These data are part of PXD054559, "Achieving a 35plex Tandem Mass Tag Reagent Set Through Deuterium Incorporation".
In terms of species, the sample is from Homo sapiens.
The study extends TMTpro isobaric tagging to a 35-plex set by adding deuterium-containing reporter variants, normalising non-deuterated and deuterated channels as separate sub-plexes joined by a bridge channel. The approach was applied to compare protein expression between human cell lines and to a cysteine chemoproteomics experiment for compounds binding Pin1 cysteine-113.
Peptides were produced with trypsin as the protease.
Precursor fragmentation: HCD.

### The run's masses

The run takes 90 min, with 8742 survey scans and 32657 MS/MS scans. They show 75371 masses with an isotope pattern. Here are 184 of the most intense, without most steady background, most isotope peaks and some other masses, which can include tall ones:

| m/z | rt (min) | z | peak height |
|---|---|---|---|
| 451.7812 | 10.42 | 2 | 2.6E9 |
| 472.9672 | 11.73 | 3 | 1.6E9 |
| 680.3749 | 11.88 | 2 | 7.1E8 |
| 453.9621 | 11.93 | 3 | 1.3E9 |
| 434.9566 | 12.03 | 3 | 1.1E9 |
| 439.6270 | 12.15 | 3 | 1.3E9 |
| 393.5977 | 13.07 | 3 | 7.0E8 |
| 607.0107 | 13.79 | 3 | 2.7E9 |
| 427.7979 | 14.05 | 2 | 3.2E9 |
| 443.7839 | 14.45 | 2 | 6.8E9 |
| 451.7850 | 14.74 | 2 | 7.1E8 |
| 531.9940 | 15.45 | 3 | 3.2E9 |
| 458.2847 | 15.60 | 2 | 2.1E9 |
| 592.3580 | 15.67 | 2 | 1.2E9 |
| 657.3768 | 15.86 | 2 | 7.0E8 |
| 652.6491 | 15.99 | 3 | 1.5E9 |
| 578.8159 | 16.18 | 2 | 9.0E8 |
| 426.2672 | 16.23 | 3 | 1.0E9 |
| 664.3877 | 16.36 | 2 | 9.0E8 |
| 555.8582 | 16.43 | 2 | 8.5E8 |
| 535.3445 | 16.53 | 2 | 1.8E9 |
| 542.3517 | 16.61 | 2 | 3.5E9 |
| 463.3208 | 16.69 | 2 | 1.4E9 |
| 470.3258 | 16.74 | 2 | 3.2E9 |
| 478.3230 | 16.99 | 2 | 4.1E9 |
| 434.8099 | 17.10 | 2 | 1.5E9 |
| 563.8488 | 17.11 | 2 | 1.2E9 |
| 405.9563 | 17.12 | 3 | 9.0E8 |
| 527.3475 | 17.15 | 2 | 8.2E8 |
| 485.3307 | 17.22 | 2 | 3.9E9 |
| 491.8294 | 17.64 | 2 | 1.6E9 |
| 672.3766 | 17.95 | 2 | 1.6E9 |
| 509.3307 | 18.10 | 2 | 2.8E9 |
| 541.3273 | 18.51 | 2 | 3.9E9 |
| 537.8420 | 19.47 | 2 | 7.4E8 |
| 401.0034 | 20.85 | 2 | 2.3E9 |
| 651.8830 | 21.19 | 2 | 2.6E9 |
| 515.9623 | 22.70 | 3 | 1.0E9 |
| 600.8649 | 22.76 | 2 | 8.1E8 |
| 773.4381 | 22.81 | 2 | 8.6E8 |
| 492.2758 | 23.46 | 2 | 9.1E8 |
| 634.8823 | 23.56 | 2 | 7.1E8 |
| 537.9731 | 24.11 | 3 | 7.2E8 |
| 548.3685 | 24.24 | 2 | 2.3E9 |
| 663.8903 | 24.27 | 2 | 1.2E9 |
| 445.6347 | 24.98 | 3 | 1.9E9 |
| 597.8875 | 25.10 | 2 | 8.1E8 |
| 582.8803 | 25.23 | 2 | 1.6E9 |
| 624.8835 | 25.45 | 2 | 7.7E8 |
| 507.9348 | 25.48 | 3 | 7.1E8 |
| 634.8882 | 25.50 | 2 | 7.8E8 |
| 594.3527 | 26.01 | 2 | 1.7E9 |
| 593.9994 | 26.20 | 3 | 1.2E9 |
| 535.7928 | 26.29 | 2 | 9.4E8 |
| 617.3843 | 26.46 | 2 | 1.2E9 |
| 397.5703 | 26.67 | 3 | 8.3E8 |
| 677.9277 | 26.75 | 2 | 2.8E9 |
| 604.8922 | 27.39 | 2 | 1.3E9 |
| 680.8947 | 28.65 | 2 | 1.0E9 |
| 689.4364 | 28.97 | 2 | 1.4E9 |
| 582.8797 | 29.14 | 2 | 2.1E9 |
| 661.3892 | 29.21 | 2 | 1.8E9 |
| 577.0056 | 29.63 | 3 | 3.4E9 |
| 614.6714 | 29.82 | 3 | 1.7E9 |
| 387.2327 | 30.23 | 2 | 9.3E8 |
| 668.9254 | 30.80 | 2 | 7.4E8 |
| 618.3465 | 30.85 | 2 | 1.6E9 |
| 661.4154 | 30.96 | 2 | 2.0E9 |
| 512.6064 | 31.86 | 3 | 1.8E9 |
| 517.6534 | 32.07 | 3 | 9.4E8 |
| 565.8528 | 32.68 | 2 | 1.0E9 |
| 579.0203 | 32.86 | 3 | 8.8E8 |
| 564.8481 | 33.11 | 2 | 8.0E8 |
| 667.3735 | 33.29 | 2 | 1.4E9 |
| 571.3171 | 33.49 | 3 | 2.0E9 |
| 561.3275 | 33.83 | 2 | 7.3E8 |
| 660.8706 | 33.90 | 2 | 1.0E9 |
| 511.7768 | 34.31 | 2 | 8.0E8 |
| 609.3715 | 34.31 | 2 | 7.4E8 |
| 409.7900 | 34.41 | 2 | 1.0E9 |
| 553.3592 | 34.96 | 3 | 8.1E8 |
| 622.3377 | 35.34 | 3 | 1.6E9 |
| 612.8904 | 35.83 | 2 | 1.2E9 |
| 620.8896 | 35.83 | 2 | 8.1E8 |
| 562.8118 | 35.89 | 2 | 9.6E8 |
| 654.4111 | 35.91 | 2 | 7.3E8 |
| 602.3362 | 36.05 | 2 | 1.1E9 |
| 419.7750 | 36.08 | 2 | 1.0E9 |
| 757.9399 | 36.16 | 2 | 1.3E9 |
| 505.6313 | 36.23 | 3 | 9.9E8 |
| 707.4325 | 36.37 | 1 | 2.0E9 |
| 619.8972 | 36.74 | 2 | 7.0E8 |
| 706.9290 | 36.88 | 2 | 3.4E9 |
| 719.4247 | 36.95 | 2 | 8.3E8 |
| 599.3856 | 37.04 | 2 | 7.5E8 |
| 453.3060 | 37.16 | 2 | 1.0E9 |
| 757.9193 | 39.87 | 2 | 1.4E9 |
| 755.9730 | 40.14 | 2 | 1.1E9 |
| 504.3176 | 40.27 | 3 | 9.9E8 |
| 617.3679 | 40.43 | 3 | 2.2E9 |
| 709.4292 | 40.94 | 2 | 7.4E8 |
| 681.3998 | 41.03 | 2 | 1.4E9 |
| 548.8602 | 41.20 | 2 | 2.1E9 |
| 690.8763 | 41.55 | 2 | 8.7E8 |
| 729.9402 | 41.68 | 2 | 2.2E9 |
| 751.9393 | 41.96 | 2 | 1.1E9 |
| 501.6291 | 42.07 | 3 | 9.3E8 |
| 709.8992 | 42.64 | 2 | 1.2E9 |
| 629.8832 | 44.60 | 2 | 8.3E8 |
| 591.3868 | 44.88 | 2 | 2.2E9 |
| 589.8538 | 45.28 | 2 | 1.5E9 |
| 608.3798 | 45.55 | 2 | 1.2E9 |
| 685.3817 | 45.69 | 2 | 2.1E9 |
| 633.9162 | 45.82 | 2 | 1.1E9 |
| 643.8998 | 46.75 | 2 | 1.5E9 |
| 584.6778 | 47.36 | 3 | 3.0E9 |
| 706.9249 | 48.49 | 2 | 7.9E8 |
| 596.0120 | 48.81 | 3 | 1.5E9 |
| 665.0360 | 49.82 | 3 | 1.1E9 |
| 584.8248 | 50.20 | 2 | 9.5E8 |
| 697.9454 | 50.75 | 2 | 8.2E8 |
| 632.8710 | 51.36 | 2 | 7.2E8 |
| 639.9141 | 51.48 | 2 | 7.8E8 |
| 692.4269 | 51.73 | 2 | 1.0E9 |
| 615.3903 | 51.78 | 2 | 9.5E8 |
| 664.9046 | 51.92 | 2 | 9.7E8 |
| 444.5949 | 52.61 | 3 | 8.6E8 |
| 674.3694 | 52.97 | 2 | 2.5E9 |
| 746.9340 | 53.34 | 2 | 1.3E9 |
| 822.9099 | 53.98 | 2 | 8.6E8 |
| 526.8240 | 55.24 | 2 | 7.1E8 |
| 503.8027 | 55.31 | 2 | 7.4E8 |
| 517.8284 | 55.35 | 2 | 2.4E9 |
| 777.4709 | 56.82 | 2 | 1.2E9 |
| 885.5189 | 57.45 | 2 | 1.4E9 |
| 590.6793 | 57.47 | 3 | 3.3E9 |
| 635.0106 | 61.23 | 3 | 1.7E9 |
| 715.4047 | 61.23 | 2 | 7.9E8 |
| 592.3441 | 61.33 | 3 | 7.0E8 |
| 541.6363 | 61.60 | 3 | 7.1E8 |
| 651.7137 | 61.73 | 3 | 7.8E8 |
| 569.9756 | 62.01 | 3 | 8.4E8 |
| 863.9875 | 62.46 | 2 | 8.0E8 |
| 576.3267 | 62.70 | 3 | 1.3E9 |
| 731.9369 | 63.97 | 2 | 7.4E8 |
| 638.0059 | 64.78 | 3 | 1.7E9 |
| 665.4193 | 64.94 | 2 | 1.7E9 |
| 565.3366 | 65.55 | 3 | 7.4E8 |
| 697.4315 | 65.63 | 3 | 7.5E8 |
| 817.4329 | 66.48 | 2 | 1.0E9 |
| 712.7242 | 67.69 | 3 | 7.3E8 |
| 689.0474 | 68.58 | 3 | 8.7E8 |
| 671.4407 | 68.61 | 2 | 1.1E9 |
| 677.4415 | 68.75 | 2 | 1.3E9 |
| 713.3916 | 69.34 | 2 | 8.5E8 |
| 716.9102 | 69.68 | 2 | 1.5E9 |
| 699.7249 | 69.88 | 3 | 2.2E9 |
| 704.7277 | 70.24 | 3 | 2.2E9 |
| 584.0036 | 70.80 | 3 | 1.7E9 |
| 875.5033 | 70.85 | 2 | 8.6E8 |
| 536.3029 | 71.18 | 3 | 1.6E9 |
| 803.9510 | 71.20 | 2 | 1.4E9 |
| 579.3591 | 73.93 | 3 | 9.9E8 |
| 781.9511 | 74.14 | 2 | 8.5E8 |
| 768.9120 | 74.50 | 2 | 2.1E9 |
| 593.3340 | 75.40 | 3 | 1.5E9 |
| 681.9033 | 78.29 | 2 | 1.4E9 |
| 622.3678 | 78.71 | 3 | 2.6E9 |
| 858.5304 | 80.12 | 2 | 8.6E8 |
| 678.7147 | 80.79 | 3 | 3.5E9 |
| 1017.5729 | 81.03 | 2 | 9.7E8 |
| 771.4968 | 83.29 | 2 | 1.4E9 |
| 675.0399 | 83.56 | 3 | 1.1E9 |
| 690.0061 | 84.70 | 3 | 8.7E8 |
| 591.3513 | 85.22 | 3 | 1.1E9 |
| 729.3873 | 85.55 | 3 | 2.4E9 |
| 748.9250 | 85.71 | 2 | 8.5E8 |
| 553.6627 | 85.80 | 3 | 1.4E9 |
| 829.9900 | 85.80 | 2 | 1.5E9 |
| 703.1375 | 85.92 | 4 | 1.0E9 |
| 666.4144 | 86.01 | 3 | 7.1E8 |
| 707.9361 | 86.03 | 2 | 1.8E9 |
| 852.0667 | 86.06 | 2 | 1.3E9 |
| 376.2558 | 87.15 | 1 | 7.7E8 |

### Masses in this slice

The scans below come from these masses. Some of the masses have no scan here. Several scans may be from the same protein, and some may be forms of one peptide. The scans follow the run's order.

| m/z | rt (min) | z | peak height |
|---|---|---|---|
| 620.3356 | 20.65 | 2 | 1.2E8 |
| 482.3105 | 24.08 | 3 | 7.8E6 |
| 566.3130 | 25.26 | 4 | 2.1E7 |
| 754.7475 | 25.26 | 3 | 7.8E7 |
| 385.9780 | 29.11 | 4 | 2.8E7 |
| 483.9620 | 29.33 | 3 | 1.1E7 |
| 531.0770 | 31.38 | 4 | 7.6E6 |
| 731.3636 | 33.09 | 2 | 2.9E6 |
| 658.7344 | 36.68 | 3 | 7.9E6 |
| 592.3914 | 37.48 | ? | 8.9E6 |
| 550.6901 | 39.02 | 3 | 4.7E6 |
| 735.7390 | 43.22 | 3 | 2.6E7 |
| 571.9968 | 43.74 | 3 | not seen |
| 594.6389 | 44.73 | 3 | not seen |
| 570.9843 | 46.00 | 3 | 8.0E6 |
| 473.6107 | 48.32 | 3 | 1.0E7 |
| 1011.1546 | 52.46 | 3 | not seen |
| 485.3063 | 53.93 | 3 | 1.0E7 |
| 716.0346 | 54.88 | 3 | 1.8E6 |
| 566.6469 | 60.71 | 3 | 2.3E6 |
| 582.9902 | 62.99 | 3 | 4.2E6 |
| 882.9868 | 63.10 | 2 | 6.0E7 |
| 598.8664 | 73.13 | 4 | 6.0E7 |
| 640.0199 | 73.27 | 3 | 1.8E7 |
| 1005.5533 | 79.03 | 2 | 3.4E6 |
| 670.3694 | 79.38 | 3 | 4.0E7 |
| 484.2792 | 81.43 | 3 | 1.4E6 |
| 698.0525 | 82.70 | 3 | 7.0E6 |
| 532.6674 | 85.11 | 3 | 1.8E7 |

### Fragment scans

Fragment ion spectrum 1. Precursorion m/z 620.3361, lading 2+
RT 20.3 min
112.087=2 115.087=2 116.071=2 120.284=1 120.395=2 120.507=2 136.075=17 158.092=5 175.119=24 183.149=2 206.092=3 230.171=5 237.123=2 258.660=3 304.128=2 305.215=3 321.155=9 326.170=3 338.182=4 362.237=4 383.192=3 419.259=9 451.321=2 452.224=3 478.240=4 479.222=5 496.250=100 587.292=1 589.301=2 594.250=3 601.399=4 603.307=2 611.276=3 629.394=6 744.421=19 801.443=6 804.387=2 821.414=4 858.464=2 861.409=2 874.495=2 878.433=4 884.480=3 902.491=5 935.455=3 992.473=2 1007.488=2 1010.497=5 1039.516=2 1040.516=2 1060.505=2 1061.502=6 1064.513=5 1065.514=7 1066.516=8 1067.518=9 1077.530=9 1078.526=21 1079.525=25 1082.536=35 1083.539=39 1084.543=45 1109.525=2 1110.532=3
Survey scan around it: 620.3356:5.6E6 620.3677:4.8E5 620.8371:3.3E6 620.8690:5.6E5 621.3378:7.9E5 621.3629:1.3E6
Suggested sequence: [TMTpro]-GGPLDGTYR
Probability correct: 99%
From: Carbonic anhydrase 2 (CA2, P00918)
Marked peaks:
y1+	175.119
y2+	338.182
y4+	496.250
y5+	611.276
y7+	821.414
y8+	878.433
b1+	362.237
b2+	419.259
b4+	629.394
b5+	744.421
b6+	801.443
b7+	902.491
y1-NH3+	158.092
y2-NH3+	321.155
y4-H2O+	478.240
y4-NH3+	479.222
y5-NH3+	594.250
y7-NH3+	804.387
y8-NH3+	861.409
b7-H2O+	884.480
a4+	601.399
a7+	874.495
internal-PLD	326.170
internal-GPLD	383.192
Imm-R-NH3	112.087
Imm-Y	136.075
whole tag	305.215

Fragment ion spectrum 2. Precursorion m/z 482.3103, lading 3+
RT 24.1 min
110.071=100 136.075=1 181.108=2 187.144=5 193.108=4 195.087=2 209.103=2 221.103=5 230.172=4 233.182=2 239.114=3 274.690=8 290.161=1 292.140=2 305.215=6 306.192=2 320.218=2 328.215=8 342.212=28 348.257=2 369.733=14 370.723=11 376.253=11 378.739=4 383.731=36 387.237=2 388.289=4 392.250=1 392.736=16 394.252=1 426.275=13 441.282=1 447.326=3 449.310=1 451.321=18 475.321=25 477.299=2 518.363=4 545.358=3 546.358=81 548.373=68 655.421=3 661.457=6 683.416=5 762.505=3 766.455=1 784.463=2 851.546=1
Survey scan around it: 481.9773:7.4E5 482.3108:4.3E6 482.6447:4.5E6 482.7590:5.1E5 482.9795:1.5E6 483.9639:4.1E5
Suggested sequence: [TMTpro]-AVAHTLPK[TMTpro]
Probability correct: 99%
From: Pogo transposable element with ZNF domain (POGZ, Q7Z3K3)
Marked peaks:
y1+	451.321
y2+	548.373
y2++	274.690
y3+	661.457
y4+	762.505
b1+	376.253
b2+	475.321
b3+	546.358
b4+	683.416
b4++	342.212
b5+	784.463
b5++	392.736
y5-H2O++	441.282
b5-H2O+	766.455
b5-H2O++	383.731
a1+	348.257
a2+	447.326
a3+	518.363
a4+	655.421
internal-AH-CO	181.108
internal-AH	209.103
internal-HT-H2O	221.103
internal-HT	239.114
Imm-H	110.071
whole tag	305.215

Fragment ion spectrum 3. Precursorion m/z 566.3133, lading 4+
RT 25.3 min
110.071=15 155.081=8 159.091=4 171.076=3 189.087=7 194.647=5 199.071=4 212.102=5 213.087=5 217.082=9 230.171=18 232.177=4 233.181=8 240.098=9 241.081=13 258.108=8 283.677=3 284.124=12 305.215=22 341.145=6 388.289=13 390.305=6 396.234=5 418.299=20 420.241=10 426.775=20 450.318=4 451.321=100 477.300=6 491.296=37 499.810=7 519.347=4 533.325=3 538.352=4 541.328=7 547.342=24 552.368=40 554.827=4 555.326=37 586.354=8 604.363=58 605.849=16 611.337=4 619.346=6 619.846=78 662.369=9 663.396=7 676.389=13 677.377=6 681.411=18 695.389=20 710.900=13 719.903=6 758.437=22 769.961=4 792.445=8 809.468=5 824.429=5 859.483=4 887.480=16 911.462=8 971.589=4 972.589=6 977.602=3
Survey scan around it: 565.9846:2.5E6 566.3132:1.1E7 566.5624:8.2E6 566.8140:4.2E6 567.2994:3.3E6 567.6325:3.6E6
Suggested sequence: [TMTpro]-DK[TMTpro]EQELSEEDK[TMTpro]
Probability correct: 99%
From: 26S proteasome non-ATPase regulatory subunit 2 (PSMD2, Q13200)
Marked peaks:
y1+	451.321
y2++	283.677
y3+	695.389
y4+	824.429
y5+	911.462
b1+	420.241
b2++	426.775
b3++	491.296
b4++	555.326
b5++	619.846
b6++	676.389
b7++	719.903
y3-H2O+	677.377
b5-NH3++	611.337
b7-H2O++	710.900
internal-SE-CO	189.087
internal-SE-H2O	199.071
internal-SE	217.082
internal-EQ-H2O	240.098
internal-EQ	258.108
whole tag	305.215
Likely co-fragmented peptide: [TMTpro]-LEGPGEQETK[TMTpro] [z=3] - b2+ 547.342, y2+ 552.368, b3+ 604.363, y3+ 681.411, b5+ 758.437, y4+ 809.468, b6+ 887.480

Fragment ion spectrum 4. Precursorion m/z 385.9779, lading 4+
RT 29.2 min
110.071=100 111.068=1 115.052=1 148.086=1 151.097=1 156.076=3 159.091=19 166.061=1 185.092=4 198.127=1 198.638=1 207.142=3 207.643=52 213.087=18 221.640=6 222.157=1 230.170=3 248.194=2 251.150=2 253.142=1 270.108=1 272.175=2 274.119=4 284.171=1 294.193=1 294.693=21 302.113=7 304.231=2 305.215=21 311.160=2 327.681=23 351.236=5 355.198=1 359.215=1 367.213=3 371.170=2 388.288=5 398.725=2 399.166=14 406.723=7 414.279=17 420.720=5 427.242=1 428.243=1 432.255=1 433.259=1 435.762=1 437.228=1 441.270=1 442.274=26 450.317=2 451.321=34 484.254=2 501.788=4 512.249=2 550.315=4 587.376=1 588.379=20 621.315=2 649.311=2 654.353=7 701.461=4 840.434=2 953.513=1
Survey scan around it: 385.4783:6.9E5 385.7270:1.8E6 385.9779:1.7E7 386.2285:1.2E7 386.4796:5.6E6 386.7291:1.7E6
Suggested sequence: [TMTpro]-HPDWLHK[TMTpro]
Probability correct: 99%
From: DNA polymerase epsilon catalytic subunit A (POLE, Q07864)
Marked peaks:
y1+	451.321
y2+	588.379
y2++	294.693
y3+	701.461
y3++	351.236
y5++	501.788
y6++	550.315
y6+++	367.213
b1+	442.274
b1++	221.640
b3+	654.353
b3++	327.681
b4+	840.434
b4++	420.720
b5+	953.513
y4-NH3++	435.762
a1+	414.279
internal-PD-CO	185.092
internal-PD	213.087
internal-LH	251.150
internal-DW-CO	274.119
internal-DW	302.113
internal-PDW	399.166
internal-WLH	437.228
internal-PDWL	512.249
internal-PDWLH	649.311
Imm-H	110.071
Imm-W	159.091
whole tag	305.215

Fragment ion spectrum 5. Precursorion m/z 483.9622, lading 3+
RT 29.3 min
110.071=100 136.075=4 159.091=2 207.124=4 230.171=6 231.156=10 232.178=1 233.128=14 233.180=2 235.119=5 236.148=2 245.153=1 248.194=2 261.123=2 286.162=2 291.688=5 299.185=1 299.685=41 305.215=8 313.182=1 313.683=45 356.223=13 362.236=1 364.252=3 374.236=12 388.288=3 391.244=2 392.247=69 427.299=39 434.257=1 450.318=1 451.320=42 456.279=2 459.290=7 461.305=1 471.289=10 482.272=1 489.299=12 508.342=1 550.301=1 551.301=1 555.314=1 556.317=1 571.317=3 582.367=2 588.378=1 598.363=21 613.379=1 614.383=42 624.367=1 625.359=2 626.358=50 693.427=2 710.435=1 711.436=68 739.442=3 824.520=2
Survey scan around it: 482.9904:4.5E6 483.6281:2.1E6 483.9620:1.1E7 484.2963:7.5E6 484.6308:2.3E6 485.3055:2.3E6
Suggested sequence: [TMTpro]-SPHIPYK[TMTpro]
Probability correct: 99%
From: Ubiquitin carboxyl-terminal hydrolase 22 (USP22, Q9UPT9)
Marked peaks:
y1+	451.320
y2+	614.383
y3+	711.436
y3++	356.223
y4+	824.520
b1+	392.247
b2+	489.299
b3+	626.358
b3++	313.683
b4+	739.442
y2-NH3++	299.185
y3-H2O+	693.427
b2-H2O+	471.289
a1+	364.252
a2+	461.305
a3+	598.363
internal-PH-CO	207.124
internal-PY-CO	233.128
internal-PH	235.119
internal-PY	261.123
Imm-H	110.071
Imm-Y	136.075
whole tag	305.215

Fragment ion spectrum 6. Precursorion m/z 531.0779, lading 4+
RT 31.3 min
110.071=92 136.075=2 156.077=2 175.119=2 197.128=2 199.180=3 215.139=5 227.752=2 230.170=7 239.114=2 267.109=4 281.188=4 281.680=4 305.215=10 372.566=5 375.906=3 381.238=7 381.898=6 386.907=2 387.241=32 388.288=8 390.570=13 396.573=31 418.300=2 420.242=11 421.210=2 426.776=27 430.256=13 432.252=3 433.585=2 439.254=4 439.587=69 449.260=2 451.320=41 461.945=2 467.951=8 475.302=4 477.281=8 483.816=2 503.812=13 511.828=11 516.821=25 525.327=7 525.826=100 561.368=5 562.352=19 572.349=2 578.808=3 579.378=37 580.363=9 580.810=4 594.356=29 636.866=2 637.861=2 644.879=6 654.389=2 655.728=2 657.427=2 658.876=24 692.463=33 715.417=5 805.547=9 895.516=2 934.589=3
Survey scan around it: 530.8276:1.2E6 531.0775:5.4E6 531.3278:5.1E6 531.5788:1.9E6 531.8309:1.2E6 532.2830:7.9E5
Suggested sequence: [TMTpro]-DK[TMTpro]PTHEILQK[TMTpro]
Probability correct: 99%
From: Phosphorylase b kinase regulatory subunit beta (PHKB, Q93100)
Marked peaks:
y1+	451.320
y2+	579.378
y3+	692.463
y4+	805.547
y5+	934.589
b1+	420.242
b2++	426.776
b3++	475.302
b4++	525.826
b5++	594.356
b5+++	396.573
b6++	658.876
b6+++	439.587
b7++	715.417
b7+++	477.281
y2-H2O+	561.368
y2-NH3+	562.352
y2-NH3++	281.680
b4-H2O++	516.821
internal-TH	239.114
internal-HE	267.109
Imm-H	110.071
whole tag	305.215

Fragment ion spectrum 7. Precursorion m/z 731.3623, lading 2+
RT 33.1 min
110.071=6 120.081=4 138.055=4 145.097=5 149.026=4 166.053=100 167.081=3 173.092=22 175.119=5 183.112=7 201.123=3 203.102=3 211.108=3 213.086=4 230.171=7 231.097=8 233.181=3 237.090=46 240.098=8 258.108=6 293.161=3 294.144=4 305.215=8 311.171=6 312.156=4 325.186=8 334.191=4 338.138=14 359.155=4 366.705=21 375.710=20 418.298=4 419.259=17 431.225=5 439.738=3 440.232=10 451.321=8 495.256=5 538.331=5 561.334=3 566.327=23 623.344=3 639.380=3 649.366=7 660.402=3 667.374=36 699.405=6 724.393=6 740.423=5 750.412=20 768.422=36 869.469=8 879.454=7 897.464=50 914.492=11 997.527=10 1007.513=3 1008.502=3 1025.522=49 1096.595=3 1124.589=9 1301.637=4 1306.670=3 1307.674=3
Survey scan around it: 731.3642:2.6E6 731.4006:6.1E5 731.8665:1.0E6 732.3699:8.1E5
Suggested sequence: [TMTpro]-NFTTEQVTAM[Oxidation]
Probability correct: 99%
From: Heat shock 70 kDa protein 4 (HSPA4, P34932)
Marked peaks:
y1+	166.053
y2+	237.090
y3+	338.138
b1+	419.259
b2+	566.327
b3+	667.374
b4+	768.422
b5+	897.464
b6+	1025.522
b7+	1124.589
y2-CH4SO+	173.092
b3-H2O+	649.366
b4-H2O+	750.412
b5-H2O+	879.454
b6-H2O+	1007.513
b6-NH3+	1008.502
a2+	538.331
a3+	639.380
a4+	740.423
a5+	869.469
a6+	997.527
a7+	1096.595
internal-VT-H2O	183.112
internal-VT	201.123
internal-TT	203.102
internal-TE-H2O	213.086
internal-TE	231.097
internal-EQ-H2O	240.098
internal-EQ	258.108
internal-TEQ	359.155
Imm-F	120.081
whole tag	305.215

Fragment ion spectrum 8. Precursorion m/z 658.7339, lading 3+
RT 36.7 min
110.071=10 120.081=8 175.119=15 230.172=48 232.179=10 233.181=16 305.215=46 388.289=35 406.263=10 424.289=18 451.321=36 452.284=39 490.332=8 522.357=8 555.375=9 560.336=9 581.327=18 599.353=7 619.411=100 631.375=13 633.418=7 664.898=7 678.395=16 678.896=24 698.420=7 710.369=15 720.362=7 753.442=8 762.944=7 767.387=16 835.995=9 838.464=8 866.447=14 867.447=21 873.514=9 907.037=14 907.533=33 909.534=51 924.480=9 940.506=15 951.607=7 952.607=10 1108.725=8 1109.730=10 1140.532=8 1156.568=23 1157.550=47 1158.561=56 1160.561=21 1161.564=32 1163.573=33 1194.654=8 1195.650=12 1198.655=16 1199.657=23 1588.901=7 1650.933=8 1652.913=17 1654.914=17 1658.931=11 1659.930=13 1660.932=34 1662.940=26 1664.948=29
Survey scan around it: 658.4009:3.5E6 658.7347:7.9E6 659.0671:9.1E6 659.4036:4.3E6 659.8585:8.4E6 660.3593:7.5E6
Suggested sequence: [TMTpro]-FEEGVGK[TMTpro]PAK[TMTpro]
Probability correct: 99%
From: Exocyst complex component 8 (EXOC8, Q8IYI6)
Marked peaks:
y1+	451.321
y2+	522.357
y3+	619.411
y5+	1108.725
b1+	452.284
b2+	581.327
b3+	710.369
b4+	767.387
b7++	678.395
b9-H2O++	753.442
a1+	424.289
Imm-F	120.081
whole tag	305.215
b7++ 13C	678.896
y5+ 13C	1109.730

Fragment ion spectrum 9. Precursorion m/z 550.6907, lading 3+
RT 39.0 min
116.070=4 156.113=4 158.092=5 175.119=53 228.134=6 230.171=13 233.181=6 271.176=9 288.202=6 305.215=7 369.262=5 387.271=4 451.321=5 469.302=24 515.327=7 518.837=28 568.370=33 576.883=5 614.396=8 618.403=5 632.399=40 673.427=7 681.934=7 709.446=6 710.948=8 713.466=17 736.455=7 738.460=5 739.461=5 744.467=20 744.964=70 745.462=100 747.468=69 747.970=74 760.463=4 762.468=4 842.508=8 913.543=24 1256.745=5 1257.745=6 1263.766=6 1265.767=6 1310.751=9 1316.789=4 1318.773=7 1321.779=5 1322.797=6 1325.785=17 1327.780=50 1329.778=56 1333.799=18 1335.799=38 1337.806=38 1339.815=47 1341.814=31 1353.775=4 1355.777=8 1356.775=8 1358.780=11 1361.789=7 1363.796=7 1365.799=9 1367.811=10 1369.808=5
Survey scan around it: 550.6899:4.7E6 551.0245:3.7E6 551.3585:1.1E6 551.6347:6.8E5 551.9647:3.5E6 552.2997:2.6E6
Suggested sequence: [TMTpro]-K[TMTpro]AEVVQVIR
Probability correct: 99%
From: Coiled-coil domain-containing protein 86 (CCDC86, Q9H6F5)
Marked peaks:
y1+	175.119
y2+	288.202
y3+	387.271
y4+	515.327
y5+	614.396
y6+	713.466
y7+	842.508
y8+	913.543
b1++	369.262
b3++	469.302
b4++	518.837
b5++	568.370
b6++	632.399
b7++	681.934
y1-NH3+	158.092
y2-NH3+	271.176
b7-NH3++	673.427
whole tag	305.215

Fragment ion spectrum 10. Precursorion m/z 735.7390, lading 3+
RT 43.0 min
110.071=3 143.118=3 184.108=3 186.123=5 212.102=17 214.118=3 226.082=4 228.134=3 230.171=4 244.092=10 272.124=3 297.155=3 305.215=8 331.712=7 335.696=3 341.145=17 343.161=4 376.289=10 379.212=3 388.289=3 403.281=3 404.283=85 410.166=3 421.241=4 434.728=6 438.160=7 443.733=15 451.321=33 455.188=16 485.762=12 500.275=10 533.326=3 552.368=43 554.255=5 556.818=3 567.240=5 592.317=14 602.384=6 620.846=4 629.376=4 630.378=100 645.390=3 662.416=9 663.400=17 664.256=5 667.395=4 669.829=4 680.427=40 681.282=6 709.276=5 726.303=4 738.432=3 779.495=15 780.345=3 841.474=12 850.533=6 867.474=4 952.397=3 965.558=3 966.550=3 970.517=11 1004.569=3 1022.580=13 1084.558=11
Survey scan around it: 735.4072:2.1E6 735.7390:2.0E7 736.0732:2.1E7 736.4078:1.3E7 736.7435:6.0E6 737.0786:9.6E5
Suggested sequence: [TMTpro]-VPEPNENVGDAVQTK[TMTpro]
Probability correct: 99%
From: Pogo transposable element with ZNF domain (POGZ, Q7Z3K3)
Marked peaks:
y1+	451.321
y2+	552.368
y3+	680.427
y4+	779.495
y5+	850.533
y6+	965.558
y7+	1022.580
b1+	404.283
b3+	630.378
b5+	841.474
b6+	970.517
b7+	1084.558
y3-H2O+	662.416
y3-NH3+	663.400
y3-H2O++	331.712
y7-H2O+	1004.569
a1+	376.289
a3+	602.384
internal-PN-CO	184.108
internal-NV-CO	186.123
internal-PN	212.102
internal-NV	214.118
internal-NE-H2O	226.082
internal-VQ	228.134
internal-NE	244.092
internal-VGD	272.124
internal-EPN	341.145
internal-ENV	343.161
internal-PNEN	455.188
internal-PNENV	554.255
internal-PEPNE	567.240
internal-PEPNEN	681.282
whole tag	305.215

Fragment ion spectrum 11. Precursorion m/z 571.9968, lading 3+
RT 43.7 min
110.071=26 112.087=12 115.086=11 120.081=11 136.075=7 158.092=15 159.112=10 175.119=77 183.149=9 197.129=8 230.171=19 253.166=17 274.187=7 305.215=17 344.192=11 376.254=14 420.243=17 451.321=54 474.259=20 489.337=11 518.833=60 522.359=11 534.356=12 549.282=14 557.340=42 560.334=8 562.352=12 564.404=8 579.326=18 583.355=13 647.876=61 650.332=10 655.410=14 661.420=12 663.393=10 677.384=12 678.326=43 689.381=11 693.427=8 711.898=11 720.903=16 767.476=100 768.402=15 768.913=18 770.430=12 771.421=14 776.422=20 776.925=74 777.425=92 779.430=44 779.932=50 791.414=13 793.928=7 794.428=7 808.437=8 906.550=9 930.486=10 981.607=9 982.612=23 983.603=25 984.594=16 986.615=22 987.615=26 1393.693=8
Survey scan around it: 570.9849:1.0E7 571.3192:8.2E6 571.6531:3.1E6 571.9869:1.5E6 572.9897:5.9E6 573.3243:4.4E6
Suggested sequence: [TMTpro]-DEELRPLPVSVR
Probability correct: 99%
From: 26S proteasome non-ATPase regulatory subunit 2 (PSMD2, Q13200)
Marked peaks:
y1+	175.119
y2+	274.187
y5+	557.340
y7+	767.476
y9++	518.833
y10++	583.355
y11++	647.876
b1+	420.243
b2+	549.282
b3+	678.326
b4+	791.414
b5++	474.259
b7++	579.326
b9++	677.384
b10++	720.903
b11++	770.430
y1-NH3+	158.092
y3-NH3+	344.192
y8-NH3+	906.550
b5-NH3+	930.486
b10-H2O++	711.898
a3+	650.332
internal-PV	197.129
Imm-R-NH3	112.087
whole tag	305.215

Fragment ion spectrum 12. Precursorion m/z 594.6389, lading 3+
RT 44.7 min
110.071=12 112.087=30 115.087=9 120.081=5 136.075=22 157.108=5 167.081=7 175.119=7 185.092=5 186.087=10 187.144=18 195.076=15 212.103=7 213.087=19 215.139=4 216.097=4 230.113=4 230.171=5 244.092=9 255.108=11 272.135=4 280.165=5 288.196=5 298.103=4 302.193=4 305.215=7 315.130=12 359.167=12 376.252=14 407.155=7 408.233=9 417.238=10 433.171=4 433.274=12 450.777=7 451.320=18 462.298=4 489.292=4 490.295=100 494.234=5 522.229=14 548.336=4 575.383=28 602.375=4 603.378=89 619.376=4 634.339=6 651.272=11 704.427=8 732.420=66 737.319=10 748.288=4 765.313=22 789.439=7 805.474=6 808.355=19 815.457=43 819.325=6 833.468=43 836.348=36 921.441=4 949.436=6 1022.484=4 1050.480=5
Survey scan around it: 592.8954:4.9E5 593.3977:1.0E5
Suggested sequence: [TMTpro]-AGGIETIANEYSD[Dehydrated]R
Probability correct: 85%
From: Heat shock 70 kDa protein 4 (HSPA4, P34932)
Marked peaks:
y1+	175.119
y2+	272.135
y3+	359.167
y4+	522.229
y5+	651.272
y6+	765.313
y7+	836.348
y8+	949.436
y9+	1050.480
b1+	376.252
b2+	433.274
b3+	490.295
b4+	603.378
b5+	732.420
b6+	833.468
y1-H2O+	157.108
y2-NH3+	255.108
y6-NH3+	748.288
y7-NH3+	819.325
b6-H2O+	815.457
a3+	462.298
a4+	575.383
a5+	704.427
a6+	805.474
internal-AN	186.087
internal-TI-CO	187.144
internal-TI	215.139
internal-NE-CO	216.097
internal-NE	244.092
internal-ANE	315.130
internal-NEY	407.155
Imm-R-NH3	112.087
Imm-Y	136.075
whole tag	305.215

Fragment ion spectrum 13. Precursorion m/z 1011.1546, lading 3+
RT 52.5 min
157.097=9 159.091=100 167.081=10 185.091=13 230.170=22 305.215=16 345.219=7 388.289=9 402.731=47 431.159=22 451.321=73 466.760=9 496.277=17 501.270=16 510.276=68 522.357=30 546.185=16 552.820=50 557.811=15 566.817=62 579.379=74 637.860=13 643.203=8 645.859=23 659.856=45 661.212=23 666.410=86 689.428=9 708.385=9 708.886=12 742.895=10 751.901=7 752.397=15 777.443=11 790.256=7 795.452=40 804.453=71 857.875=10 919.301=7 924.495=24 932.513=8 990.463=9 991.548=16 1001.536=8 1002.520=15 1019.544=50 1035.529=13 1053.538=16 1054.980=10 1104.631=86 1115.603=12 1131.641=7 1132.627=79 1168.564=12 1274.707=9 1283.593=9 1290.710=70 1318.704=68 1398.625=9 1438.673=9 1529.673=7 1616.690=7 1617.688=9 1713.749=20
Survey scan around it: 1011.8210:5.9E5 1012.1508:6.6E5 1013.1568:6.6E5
Suggested sequence: [TMTpro]-RVEDQSIWPSMDDDEEESGAK[TMTpro]
Probability correct: 99%
From: Transmembrane protein 115 (TMEM115, Q12893)
Marked peaks:
y1+	451.321
y2+	522.357
y3+	579.379
y4+	666.410
y5+	795.452
y6+	924.495
y7+	1053.538
y8+	1168.564
y9+	1283.593
y10+	1398.625
y11+	1529.673
y12+	1616.690
y13+	1713.749
b3+	689.428
b3++	345.219
b4+	804.453
b4++	402.731
b5+	932.513
b5++	466.760
b6+	1019.544
b6++	510.276
b7+	1132.627
b7++	566.817
b8+	1318.704
b8++	659.856
b9++	708.385
b10++	751.901
y5-H2O+	777.443
y7-H2O+	1035.529
b6-H2O+	1001.536
b6-NH3+	1002.520
b6-H2O++	501.270
b7-NH3+	1115.603
b7-H2O++	557.811
b10-H2O++	742.895
a6+	991.548
a7+	1104.631
a8+	1290.710
internal-PS-CO	157.097
internal-PS-H2O	167.081
internal-PS	185.091
internal-PSMD	431.159
internal-PSMDD	546.185
internal-PSMDDD	661.212
Imm-W	159.091
whole tag	305.215
b9++ 13C	708.886
y12+ 13C	1617.688

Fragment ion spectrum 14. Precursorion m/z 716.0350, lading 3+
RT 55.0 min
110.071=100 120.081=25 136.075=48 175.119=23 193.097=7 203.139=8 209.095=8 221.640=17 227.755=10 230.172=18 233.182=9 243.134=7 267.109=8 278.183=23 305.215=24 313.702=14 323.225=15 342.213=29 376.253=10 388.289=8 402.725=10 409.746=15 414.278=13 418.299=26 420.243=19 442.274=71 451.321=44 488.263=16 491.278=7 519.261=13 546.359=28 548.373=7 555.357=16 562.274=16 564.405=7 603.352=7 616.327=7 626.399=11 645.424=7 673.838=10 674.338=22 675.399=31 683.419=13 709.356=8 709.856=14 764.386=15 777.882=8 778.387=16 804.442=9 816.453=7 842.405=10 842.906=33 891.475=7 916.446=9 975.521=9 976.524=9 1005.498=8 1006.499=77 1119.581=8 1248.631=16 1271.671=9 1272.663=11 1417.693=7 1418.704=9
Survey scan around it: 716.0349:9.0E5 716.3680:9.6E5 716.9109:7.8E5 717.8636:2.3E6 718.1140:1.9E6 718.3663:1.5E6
Suggested sequence: [TMTpro]-HLAGYEQQDAHEFLIA
Probability correct: 99%
From: Ubiquitin carboxyl-terminal hydrolase 22 (USP22, Q9UPT9)
Marked peaks:
y2+	203.139
b1+	442.274
b1++	221.640
b2+	555.357
b2++	278.183
b3+	626.399
b3++	313.702
b4+	683.419
b4++	342.213
b6+	975.521
b6++	488.263
b8++	616.327
b9++	673.838
b10+	1417.693
b10++	709.356
b11++	777.882
b12++	842.405
a1+	414.278
internal-HE	267.109
Imm-H	110.071
Imm-F	120.081
Imm-Y	136.075
whole tag	305.215
b10++ 13C	709.856
b6+ 13C	976.524
b10+ 13C	1418.704

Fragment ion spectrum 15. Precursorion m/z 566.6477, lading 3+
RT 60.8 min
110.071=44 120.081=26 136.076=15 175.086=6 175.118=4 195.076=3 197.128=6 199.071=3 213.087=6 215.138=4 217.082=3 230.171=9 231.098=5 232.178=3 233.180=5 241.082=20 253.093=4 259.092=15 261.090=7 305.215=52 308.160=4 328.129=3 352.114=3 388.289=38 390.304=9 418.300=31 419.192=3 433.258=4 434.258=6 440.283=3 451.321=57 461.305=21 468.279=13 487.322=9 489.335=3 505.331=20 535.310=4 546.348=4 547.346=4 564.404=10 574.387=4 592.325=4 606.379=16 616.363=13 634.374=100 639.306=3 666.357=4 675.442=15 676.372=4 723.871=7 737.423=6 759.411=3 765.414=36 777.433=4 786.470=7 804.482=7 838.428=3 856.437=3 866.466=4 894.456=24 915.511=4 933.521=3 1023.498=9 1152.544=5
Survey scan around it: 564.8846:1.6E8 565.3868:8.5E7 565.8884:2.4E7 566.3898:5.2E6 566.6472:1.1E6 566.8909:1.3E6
Suggested sequence: [TMTpro]-ISEMEEE[Dehydrated]LK[TMTpro]
Probability correct: 90%
From: Protein phosphatase 1 regulatory subunit 12A (PPP1R12A, O14974)
Marked peaks:
y1+	451.321
y2+	564.404
y3+	675.442
y4+	804.482
y5+	933.521
b1+	418.300
b2+	505.331
b3+	634.374
b4+	765.414
b5+	894.456
b6+	1023.498
y4-H2O+	786.470
y5-H2O+	915.511
b2-H2O+	487.322
b3-H2O+	616.363
a1+	390.304
a3+	606.379
a4+	737.423
a5+	866.466
internal-SE-H2O	199.071
internal-EE[Dehydrated]-CO	213.087
internal-SE	217.082
internal-EE-CO	231.098
internal-EE[Dehydrated]	241.082
internal-EE	259.092
internal-EM	261.090
whole tag	305.215

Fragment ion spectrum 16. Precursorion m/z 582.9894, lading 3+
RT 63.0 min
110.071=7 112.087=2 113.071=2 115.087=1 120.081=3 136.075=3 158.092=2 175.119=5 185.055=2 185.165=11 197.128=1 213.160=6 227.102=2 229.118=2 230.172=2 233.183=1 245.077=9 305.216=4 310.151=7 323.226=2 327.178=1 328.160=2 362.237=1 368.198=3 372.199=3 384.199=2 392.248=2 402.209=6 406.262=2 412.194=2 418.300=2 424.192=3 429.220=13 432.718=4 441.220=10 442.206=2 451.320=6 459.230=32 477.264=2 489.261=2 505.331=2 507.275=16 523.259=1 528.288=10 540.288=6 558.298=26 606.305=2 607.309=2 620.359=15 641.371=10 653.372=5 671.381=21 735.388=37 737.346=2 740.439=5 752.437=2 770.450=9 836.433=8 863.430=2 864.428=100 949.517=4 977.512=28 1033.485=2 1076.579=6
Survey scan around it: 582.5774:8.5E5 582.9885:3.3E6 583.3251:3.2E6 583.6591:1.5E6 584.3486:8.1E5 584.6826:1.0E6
Suggested sequence: [TMTpro]-SDIDEIVLVGGST[Dehydrated]R
Probability correct: 55%
Could also be: [TMTpro]-SDIDEIVLVGGS[Dehydrated]TR - 35%
From: Endoplasmic reticulum chaperone BiP (HSPA5, P11021)
Marked peaks under the best match:
y1+	175.119
y4+	402.209
y5+	459.230
y6+	558.298
y7+	671.381
y8+	770.450
b1+	392.248
b2+	507.275
b3+	620.359
b4+	735.388
b5+	864.428
b6+	977.512
b7+	1076.579
y1-NH3+	158.092
y3-H2O+	327.178
y3-NH3+	328.160
y4-H2O+	384.199
y5-H2O+	441.220
y5-NH3+	442.206
y6-H2O+	540.288
y7-H2O+	653.372
y8-H2O+	752.437
b2-H2O+	489.261
a5+	836.433
a6+	949.517
internal-IV-CO	185.165
internal-IV	213.160
internal-DI	229.118
internal-DE	245.077
Imm-R-NH3	112.087
whole tag	305.216

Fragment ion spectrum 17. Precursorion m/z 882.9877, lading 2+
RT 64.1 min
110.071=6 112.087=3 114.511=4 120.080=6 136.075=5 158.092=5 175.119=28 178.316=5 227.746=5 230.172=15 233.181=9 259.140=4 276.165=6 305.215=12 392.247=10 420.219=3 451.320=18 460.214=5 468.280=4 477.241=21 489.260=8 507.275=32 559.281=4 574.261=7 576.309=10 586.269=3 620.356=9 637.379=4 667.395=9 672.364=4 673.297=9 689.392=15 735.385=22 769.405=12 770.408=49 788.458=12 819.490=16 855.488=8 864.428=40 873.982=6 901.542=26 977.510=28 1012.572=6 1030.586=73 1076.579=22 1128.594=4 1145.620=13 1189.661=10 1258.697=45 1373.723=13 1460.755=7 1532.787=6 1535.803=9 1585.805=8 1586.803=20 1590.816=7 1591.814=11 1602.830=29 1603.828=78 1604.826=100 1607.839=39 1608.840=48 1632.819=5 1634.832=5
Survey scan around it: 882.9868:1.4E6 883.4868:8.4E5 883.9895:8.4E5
Suggested sequence: [TMTpro]-SDIDEIVLVGGSTR
Probability correct: 99%
From: Endoplasmic reticulum chaperone BiP (HSPA5, P11021)
Marked peaks:
y1+	175.119
y2+	276.165
y4+	420.219
y5+	477.241
y6+	576.309
y7+	689.392
y8+	788.458
y9+	901.542
y10+	1030.586
y11+	1145.620
y12+	1258.697
y13+	1373.723
b1+	392.247
b2+	507.275
b3+	620.356
b4+	735.385
b5+	864.428
b6+	977.510
b7+	1076.579
b8+	1189.661
y1-NH3+	158.092
y2-NH3+	259.140
y5-NH3+	460.214
y6-NH3+	559.281
y7-NH3+	672.364
y10-H2O+	1012.572
y11-NH3+	1128.594
b2-H2O+	489.260
prec-H2O++	873.982
Imm-R-NH3	112.087
whole tag	305.215

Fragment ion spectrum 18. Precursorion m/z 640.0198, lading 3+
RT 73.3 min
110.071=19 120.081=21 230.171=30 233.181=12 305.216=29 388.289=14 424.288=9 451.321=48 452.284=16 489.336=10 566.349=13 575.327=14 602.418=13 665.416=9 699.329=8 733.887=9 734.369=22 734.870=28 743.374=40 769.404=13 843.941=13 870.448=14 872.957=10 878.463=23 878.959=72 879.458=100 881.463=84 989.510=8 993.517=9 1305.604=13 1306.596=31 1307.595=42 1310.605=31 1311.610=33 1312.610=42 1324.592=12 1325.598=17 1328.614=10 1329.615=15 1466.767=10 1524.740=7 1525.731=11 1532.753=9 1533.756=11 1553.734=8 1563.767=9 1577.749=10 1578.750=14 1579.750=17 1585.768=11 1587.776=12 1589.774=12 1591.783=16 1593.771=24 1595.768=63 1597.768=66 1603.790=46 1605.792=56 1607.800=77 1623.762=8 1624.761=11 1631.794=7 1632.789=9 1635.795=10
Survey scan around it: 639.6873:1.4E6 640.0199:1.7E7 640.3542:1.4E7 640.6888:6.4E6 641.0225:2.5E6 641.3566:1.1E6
Suggested sequence: no reliable match

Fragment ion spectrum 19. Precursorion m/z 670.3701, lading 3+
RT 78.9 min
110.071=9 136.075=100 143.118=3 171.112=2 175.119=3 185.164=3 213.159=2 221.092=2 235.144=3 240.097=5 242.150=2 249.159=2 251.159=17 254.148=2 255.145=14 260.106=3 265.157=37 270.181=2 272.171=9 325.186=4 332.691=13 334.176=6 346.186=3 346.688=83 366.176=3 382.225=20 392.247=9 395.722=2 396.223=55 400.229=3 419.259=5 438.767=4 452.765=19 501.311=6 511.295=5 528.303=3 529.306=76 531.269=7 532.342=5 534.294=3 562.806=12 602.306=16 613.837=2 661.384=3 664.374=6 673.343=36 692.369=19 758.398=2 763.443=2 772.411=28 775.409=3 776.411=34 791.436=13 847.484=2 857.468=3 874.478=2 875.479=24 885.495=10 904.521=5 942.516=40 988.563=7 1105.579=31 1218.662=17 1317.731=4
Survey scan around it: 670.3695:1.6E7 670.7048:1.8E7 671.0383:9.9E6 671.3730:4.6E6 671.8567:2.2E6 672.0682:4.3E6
Suggested sequence: [TMTpro]-SHYVLYGLVAAMQPR
Probability correct: 99%
From: 26S proteasome non-ATPase regulatory subunit 2 (PSMD2, Q13200)
Marked peaks:
y1+	175.119
y2+	272.171
y3+	400.229
y4+	531.269
y5+	602.306
y6+	673.343
y7+	772.411
y8+	885.495
y9+	942.516
y10+	1105.579
y11+	1218.662
y12+	1317.731
b1+	392.247
b2+	529.306
b2++	265.157
b3+	692.369
b3++	346.688
b4+	791.436
b4++	396.223
b5+	904.521
b5++	452.765
b6++	534.294
b7++	562.806
y2-NH3+	255.145
b2-H2O+	511.295
a2+	501.311
a4+	763.443
internal-GL-CO	143.118
internal-GL	171.112
internal-VL-CO	185.164
internal-VL	213.159
internal-YG	221.092
internal-VAA	242.150
internal-MQ	260.106
internal-GLV	270.181
internal-LYG	334.176
Imm-H	110.071
Imm-Y	136.075

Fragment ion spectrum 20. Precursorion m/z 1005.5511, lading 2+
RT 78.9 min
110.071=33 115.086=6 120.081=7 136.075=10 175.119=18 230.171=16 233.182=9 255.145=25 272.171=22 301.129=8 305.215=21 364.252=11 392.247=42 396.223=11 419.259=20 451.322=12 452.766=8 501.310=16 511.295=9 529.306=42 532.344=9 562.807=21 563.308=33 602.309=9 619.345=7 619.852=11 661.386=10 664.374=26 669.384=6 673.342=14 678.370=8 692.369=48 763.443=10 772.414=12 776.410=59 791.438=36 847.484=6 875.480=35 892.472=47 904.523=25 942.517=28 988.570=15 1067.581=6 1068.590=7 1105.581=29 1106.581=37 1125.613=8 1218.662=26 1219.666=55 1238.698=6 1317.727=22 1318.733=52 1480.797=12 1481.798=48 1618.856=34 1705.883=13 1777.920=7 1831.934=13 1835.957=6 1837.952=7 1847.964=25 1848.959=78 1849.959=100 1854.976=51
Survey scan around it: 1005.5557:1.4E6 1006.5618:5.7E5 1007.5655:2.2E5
Suggested sequence: [TMTpro]-SHYVLYGLVAAMQPR at M+1
Probability correct: 99%
From: 26S proteasome non-ATPase regulatory subunit 2 (PSMD2, Q13200)
Marked peaks:
y1+	175.119
y2+	272.171
y5+	602.309
y6+	673.342
y7+	772.414
y9+	942.517
y10+	1105.581
y11+	1218.662
y12+	1317.727
y13+	1480.797
b1+	392.247
b2+	529.306
b3+	692.369
b4+	791.438
b5+	904.523
b6+	1067.581
b7++	562.807
b8++	619.345
y2-NH3+	255.145
b2-H2O+	511.295
b8-H2O+	1219.666
b9-H2O+	1318.733
a1+	364.252
a2+	501.310
a3+	664.374
a4+	763.443
internal-HY	301.129
Imm-H	110.071
Imm-Y	136.075
whole tag	305.215
b7++ 13C	563.308
b6+ 13C	1068.590
y10+ 13C	1106.581
y13+ 13C	1481.798

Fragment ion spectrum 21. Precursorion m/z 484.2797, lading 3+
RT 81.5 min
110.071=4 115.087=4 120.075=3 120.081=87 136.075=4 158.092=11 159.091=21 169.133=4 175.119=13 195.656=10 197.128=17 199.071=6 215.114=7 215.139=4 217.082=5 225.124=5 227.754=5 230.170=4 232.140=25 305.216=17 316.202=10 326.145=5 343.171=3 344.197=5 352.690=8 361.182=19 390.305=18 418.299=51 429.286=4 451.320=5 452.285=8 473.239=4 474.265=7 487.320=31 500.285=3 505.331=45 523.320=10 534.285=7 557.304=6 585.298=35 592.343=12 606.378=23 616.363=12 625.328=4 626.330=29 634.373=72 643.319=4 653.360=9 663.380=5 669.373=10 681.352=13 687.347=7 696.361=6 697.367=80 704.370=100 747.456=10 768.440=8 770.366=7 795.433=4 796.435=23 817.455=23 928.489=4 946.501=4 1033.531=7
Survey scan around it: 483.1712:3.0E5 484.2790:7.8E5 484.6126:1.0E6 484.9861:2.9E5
Suggested sequence: [TMTpro]-ISELFT[Dehydrated]LEGR
Probability correct: 90%
From: DNA polymerase epsilon catalytic subunit A (POLE, Q07864)
Marked peaks:
y1+	175.119
y2+	232.140
y3+	361.182
y4+	474.265
y5+	557.304
y6+	704.370
y6++	352.690
y7+	817.455
y8+	946.501
y9+	1033.531
b1+	418.299
b2+	505.331
b3+	634.373
b4+	747.456
y1-NH3+	158.092
y2-NH3+	215.114
y3-H2O+	343.171
y6-NH3+	687.347
y8-H2O+	928.489
b2-H2O+	487.320
b3-H2O+	616.363
a1+	390.305
a3+	606.378
internal-T[Dehydrated]L-CO	169.133
internal-T[Dehydrated]L	197.128
internal-SE-H2O	199.071
internal-SE	217.082
internal-LFT[Dehydrated]	344.197
internal-ELFT[Dehydrated]	473.239
Imm-F	120.081
whole tag	305.216

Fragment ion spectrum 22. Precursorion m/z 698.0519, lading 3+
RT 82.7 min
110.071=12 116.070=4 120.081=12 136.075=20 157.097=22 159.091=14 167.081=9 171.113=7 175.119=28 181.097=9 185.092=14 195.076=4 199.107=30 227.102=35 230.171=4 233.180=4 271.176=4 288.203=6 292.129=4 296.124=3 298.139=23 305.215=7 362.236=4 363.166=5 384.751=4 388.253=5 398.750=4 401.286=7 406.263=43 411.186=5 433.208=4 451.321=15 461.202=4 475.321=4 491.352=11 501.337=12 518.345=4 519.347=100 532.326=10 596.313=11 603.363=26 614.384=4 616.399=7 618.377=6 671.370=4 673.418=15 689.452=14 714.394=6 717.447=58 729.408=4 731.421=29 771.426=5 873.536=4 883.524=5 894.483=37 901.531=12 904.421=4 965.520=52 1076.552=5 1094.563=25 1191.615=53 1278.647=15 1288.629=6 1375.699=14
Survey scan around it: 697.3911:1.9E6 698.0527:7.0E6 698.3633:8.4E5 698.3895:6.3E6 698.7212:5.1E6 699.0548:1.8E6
Suggested sequence: [TMTpro]-TLPTPSPEAYQAMLLR
Probability correct: 99%
From: Glutathione S-transferase theta-2B (GSTT2B, P0CG30) (or a close relative)
Marked peaks:
y1+	175.119
y2+	288.203
y3+	401.286
y4+	532.326
y5+	603.363
y6+	731.421
y7+	894.483
y8+	965.520
y9+	1094.563
y10+	1191.615
y10++	596.313
y11+	1278.647
y12+	1375.699
b1+	406.263
b2+	519.347
b3+	616.399
b4+	717.447
b6+	901.531
y2-NH3+	271.176
y6-NH3+	714.394
y9-H2O+	1076.552
b2-H2O+	501.337
b6-H2O+	883.524
a2+	491.352
a4+	689.452
a6+	873.536
internal-PS-CO	157.097
internal-PS-H2O	167.081
internal-PT-CO	171.113
internal-PT-H2O	181.097
internal-PS	185.092
internal-PT	199.107
internal-PE	227.102
internal-YQ	292.129
internal-PEA	298.139
internal-AYQ	363.166
internal-PSPE	411.186
internal-PEAY	461.202
Imm-Y	136.075
whole tag	305.215

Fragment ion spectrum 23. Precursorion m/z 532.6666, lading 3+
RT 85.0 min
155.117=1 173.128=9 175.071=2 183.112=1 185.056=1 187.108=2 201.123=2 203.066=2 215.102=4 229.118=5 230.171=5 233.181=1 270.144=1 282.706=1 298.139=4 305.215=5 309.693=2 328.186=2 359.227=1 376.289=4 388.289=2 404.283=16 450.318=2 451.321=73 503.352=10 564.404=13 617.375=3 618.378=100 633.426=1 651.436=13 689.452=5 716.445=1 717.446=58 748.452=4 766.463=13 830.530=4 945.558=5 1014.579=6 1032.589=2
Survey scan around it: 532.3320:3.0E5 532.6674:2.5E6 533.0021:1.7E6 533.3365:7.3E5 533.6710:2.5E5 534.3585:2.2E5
Suggested sequence: [TMTpro]-VVDVLDSIK[TMTpro]
Probability correct: 99%
From: Carbonic anhydrase 2 (CA2, P00918)
Marked peaks:
y1+	451.321
y2+	564.404
y2++	282.706
y3+	651.436
y4+	766.463
b1+	404.283
b2+	503.352
b3+	618.378
b4+	717.446
b5+	830.530
b6+	945.558
b7+	1032.589
y3-H2O+	633.426
y4-H2O+	748.452
b7-H2O+	1014.579
a1+	376.289
a4+	689.452
internal-SI-CO	173.128
internal-DS-CO	175.071
internal-SI-H2O	183.112
internal-DS-H2O	185.056
internal-VD-CO	187.108
internal-SI	201.123
internal-DS	203.066
internal-VD	215.102
internal-LD	229.118
internal-DVL	328.186
whole tag	305.215

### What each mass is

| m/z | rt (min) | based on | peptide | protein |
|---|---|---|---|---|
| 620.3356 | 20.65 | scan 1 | [TMTpro]-GGPLDGTYR | CA2 |
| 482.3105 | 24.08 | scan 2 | [TMTpro]-AVAHTLPK[TMTpro] | POGZ |
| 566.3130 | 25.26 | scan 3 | [TMTpro]-DK[TMTpro]EQELSEEDK[TMTpro] | PSMD2 |
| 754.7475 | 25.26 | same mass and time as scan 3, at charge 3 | [TMTpro]-DK[TMTpro]EQELSEEDK[TMTpro] | PSMD2 |
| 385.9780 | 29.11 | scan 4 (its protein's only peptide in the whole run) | [TMTpro]-HPDWLHK[TMTpro] | POLE (rests on one peptide) |
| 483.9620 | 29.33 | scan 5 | [TMTpro]-SPHIPYK[TMTpro] | USP22 |
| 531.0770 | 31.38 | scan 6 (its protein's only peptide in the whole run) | [TMTpro]-DK[TMTpro]PTHEILQK[TMTpro] | PHKB (rests on one peptide) |
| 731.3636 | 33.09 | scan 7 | [TMTpro]-NFTTEQVTAM[Oxidation] | HSPA4 |
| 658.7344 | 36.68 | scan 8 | [TMTpro]-FEEGVGK[TMTpro]PAK[TMTpro] | EXOC8 |
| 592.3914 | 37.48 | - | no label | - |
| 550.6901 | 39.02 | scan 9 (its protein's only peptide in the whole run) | [TMTpro]-K[TMTpro]AEVVQVIR | CCDC86 (rests on one peptide) |
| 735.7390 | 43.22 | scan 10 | [TMTpro]-VPEPNENVGDAVQTK[TMTpro] | POGZ |
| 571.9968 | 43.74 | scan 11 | [TMTpro]-DEELRPLPVSVR | PSMD2 |
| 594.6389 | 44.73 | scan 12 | [TMTpro]-AGGIETIANEYSD[Dehydrated]R | HSPA4 |
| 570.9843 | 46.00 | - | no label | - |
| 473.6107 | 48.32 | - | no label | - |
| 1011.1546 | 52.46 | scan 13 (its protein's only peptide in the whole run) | [TMTpro]-RVEDQSIWPSMDDDEEESGAK[TMTpro] | TMEM115 (rests on one peptide) |
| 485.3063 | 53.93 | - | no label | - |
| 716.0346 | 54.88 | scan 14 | [TMTpro]-HLAGYEQQDAHEFLIA | USP22 |
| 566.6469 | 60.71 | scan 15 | [TMTpro]-ISEMEEE[Dehydrated]LK[TMTpro] | PPP1R12A |
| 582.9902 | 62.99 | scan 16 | [TMTpro]-SDIDEIVLVGGST[Dehydrated]R (site uncertain) | HSPA5 |
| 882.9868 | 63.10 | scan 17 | [TMTpro]-SDIDEIVLVGGSTR | HSPA5 |
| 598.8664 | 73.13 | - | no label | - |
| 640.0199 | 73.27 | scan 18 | no label | - |
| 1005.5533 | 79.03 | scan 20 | [TMTpro]-SHYVLYGLVAAMQPR at M+1 | PSMD2 |
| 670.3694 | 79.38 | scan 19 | [TMTpro]-SHYVLYGLVAAMQPR | PSMD2 |
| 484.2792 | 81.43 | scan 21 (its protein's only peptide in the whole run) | [TMTpro]-ISELFT[Dehydrated]LEGR | POLE (rests on one peptide) |
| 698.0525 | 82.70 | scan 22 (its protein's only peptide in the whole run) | [TMTpro]-TLPTPSPEAYQAMLLR | GSTT2B (or a close relative) (rests on one peptide) |
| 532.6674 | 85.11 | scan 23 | [TMTpro]-VVDVLDSIK[TMTpro] | CA2 |

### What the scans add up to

- Scans 1 and 23: 2 peptides of Carbonic anhydrase 2 (CA2, P00918). These scans cover residues 81-89 and 159-167 of its 260 residues.
- Scans 2 and 10: 2 peptides of Pogo transposable element with ZNF domain (POGZ, Q7Z3K3). These scans cover residues 450-464 and 1088-1095 of its 1410 residues.
- Scans 3, 11, 19 and 20: 3 peptides of 26S proteasome non-ATPase regulatory subunit 2 (PSMD2, Q13200). These scans cover residues 40-50, 814-828 and 834-845 of its 908 residues.
- Scans 4 and 21: 2 peptides of DNA polymerase epsilon catalytic subunit A (POLE, Q07864). These scans cover residues 1163-1169 and 1183-1192 of its 2286 residues.
- Scans 5 and 14: 2 peptides of Ubiquitin carboxyl-terminal hydrolase 22 (USP22, Q9UPT9). These scans cover residues 237-243 and 254-269 of its 525 residues.
- Scans 7 and 12: 2 peptides of Heat shock 70 kDa protein 4 (HSPA4, P34932). These scans cover residues 20-33 and 111-120 of its 840 residues.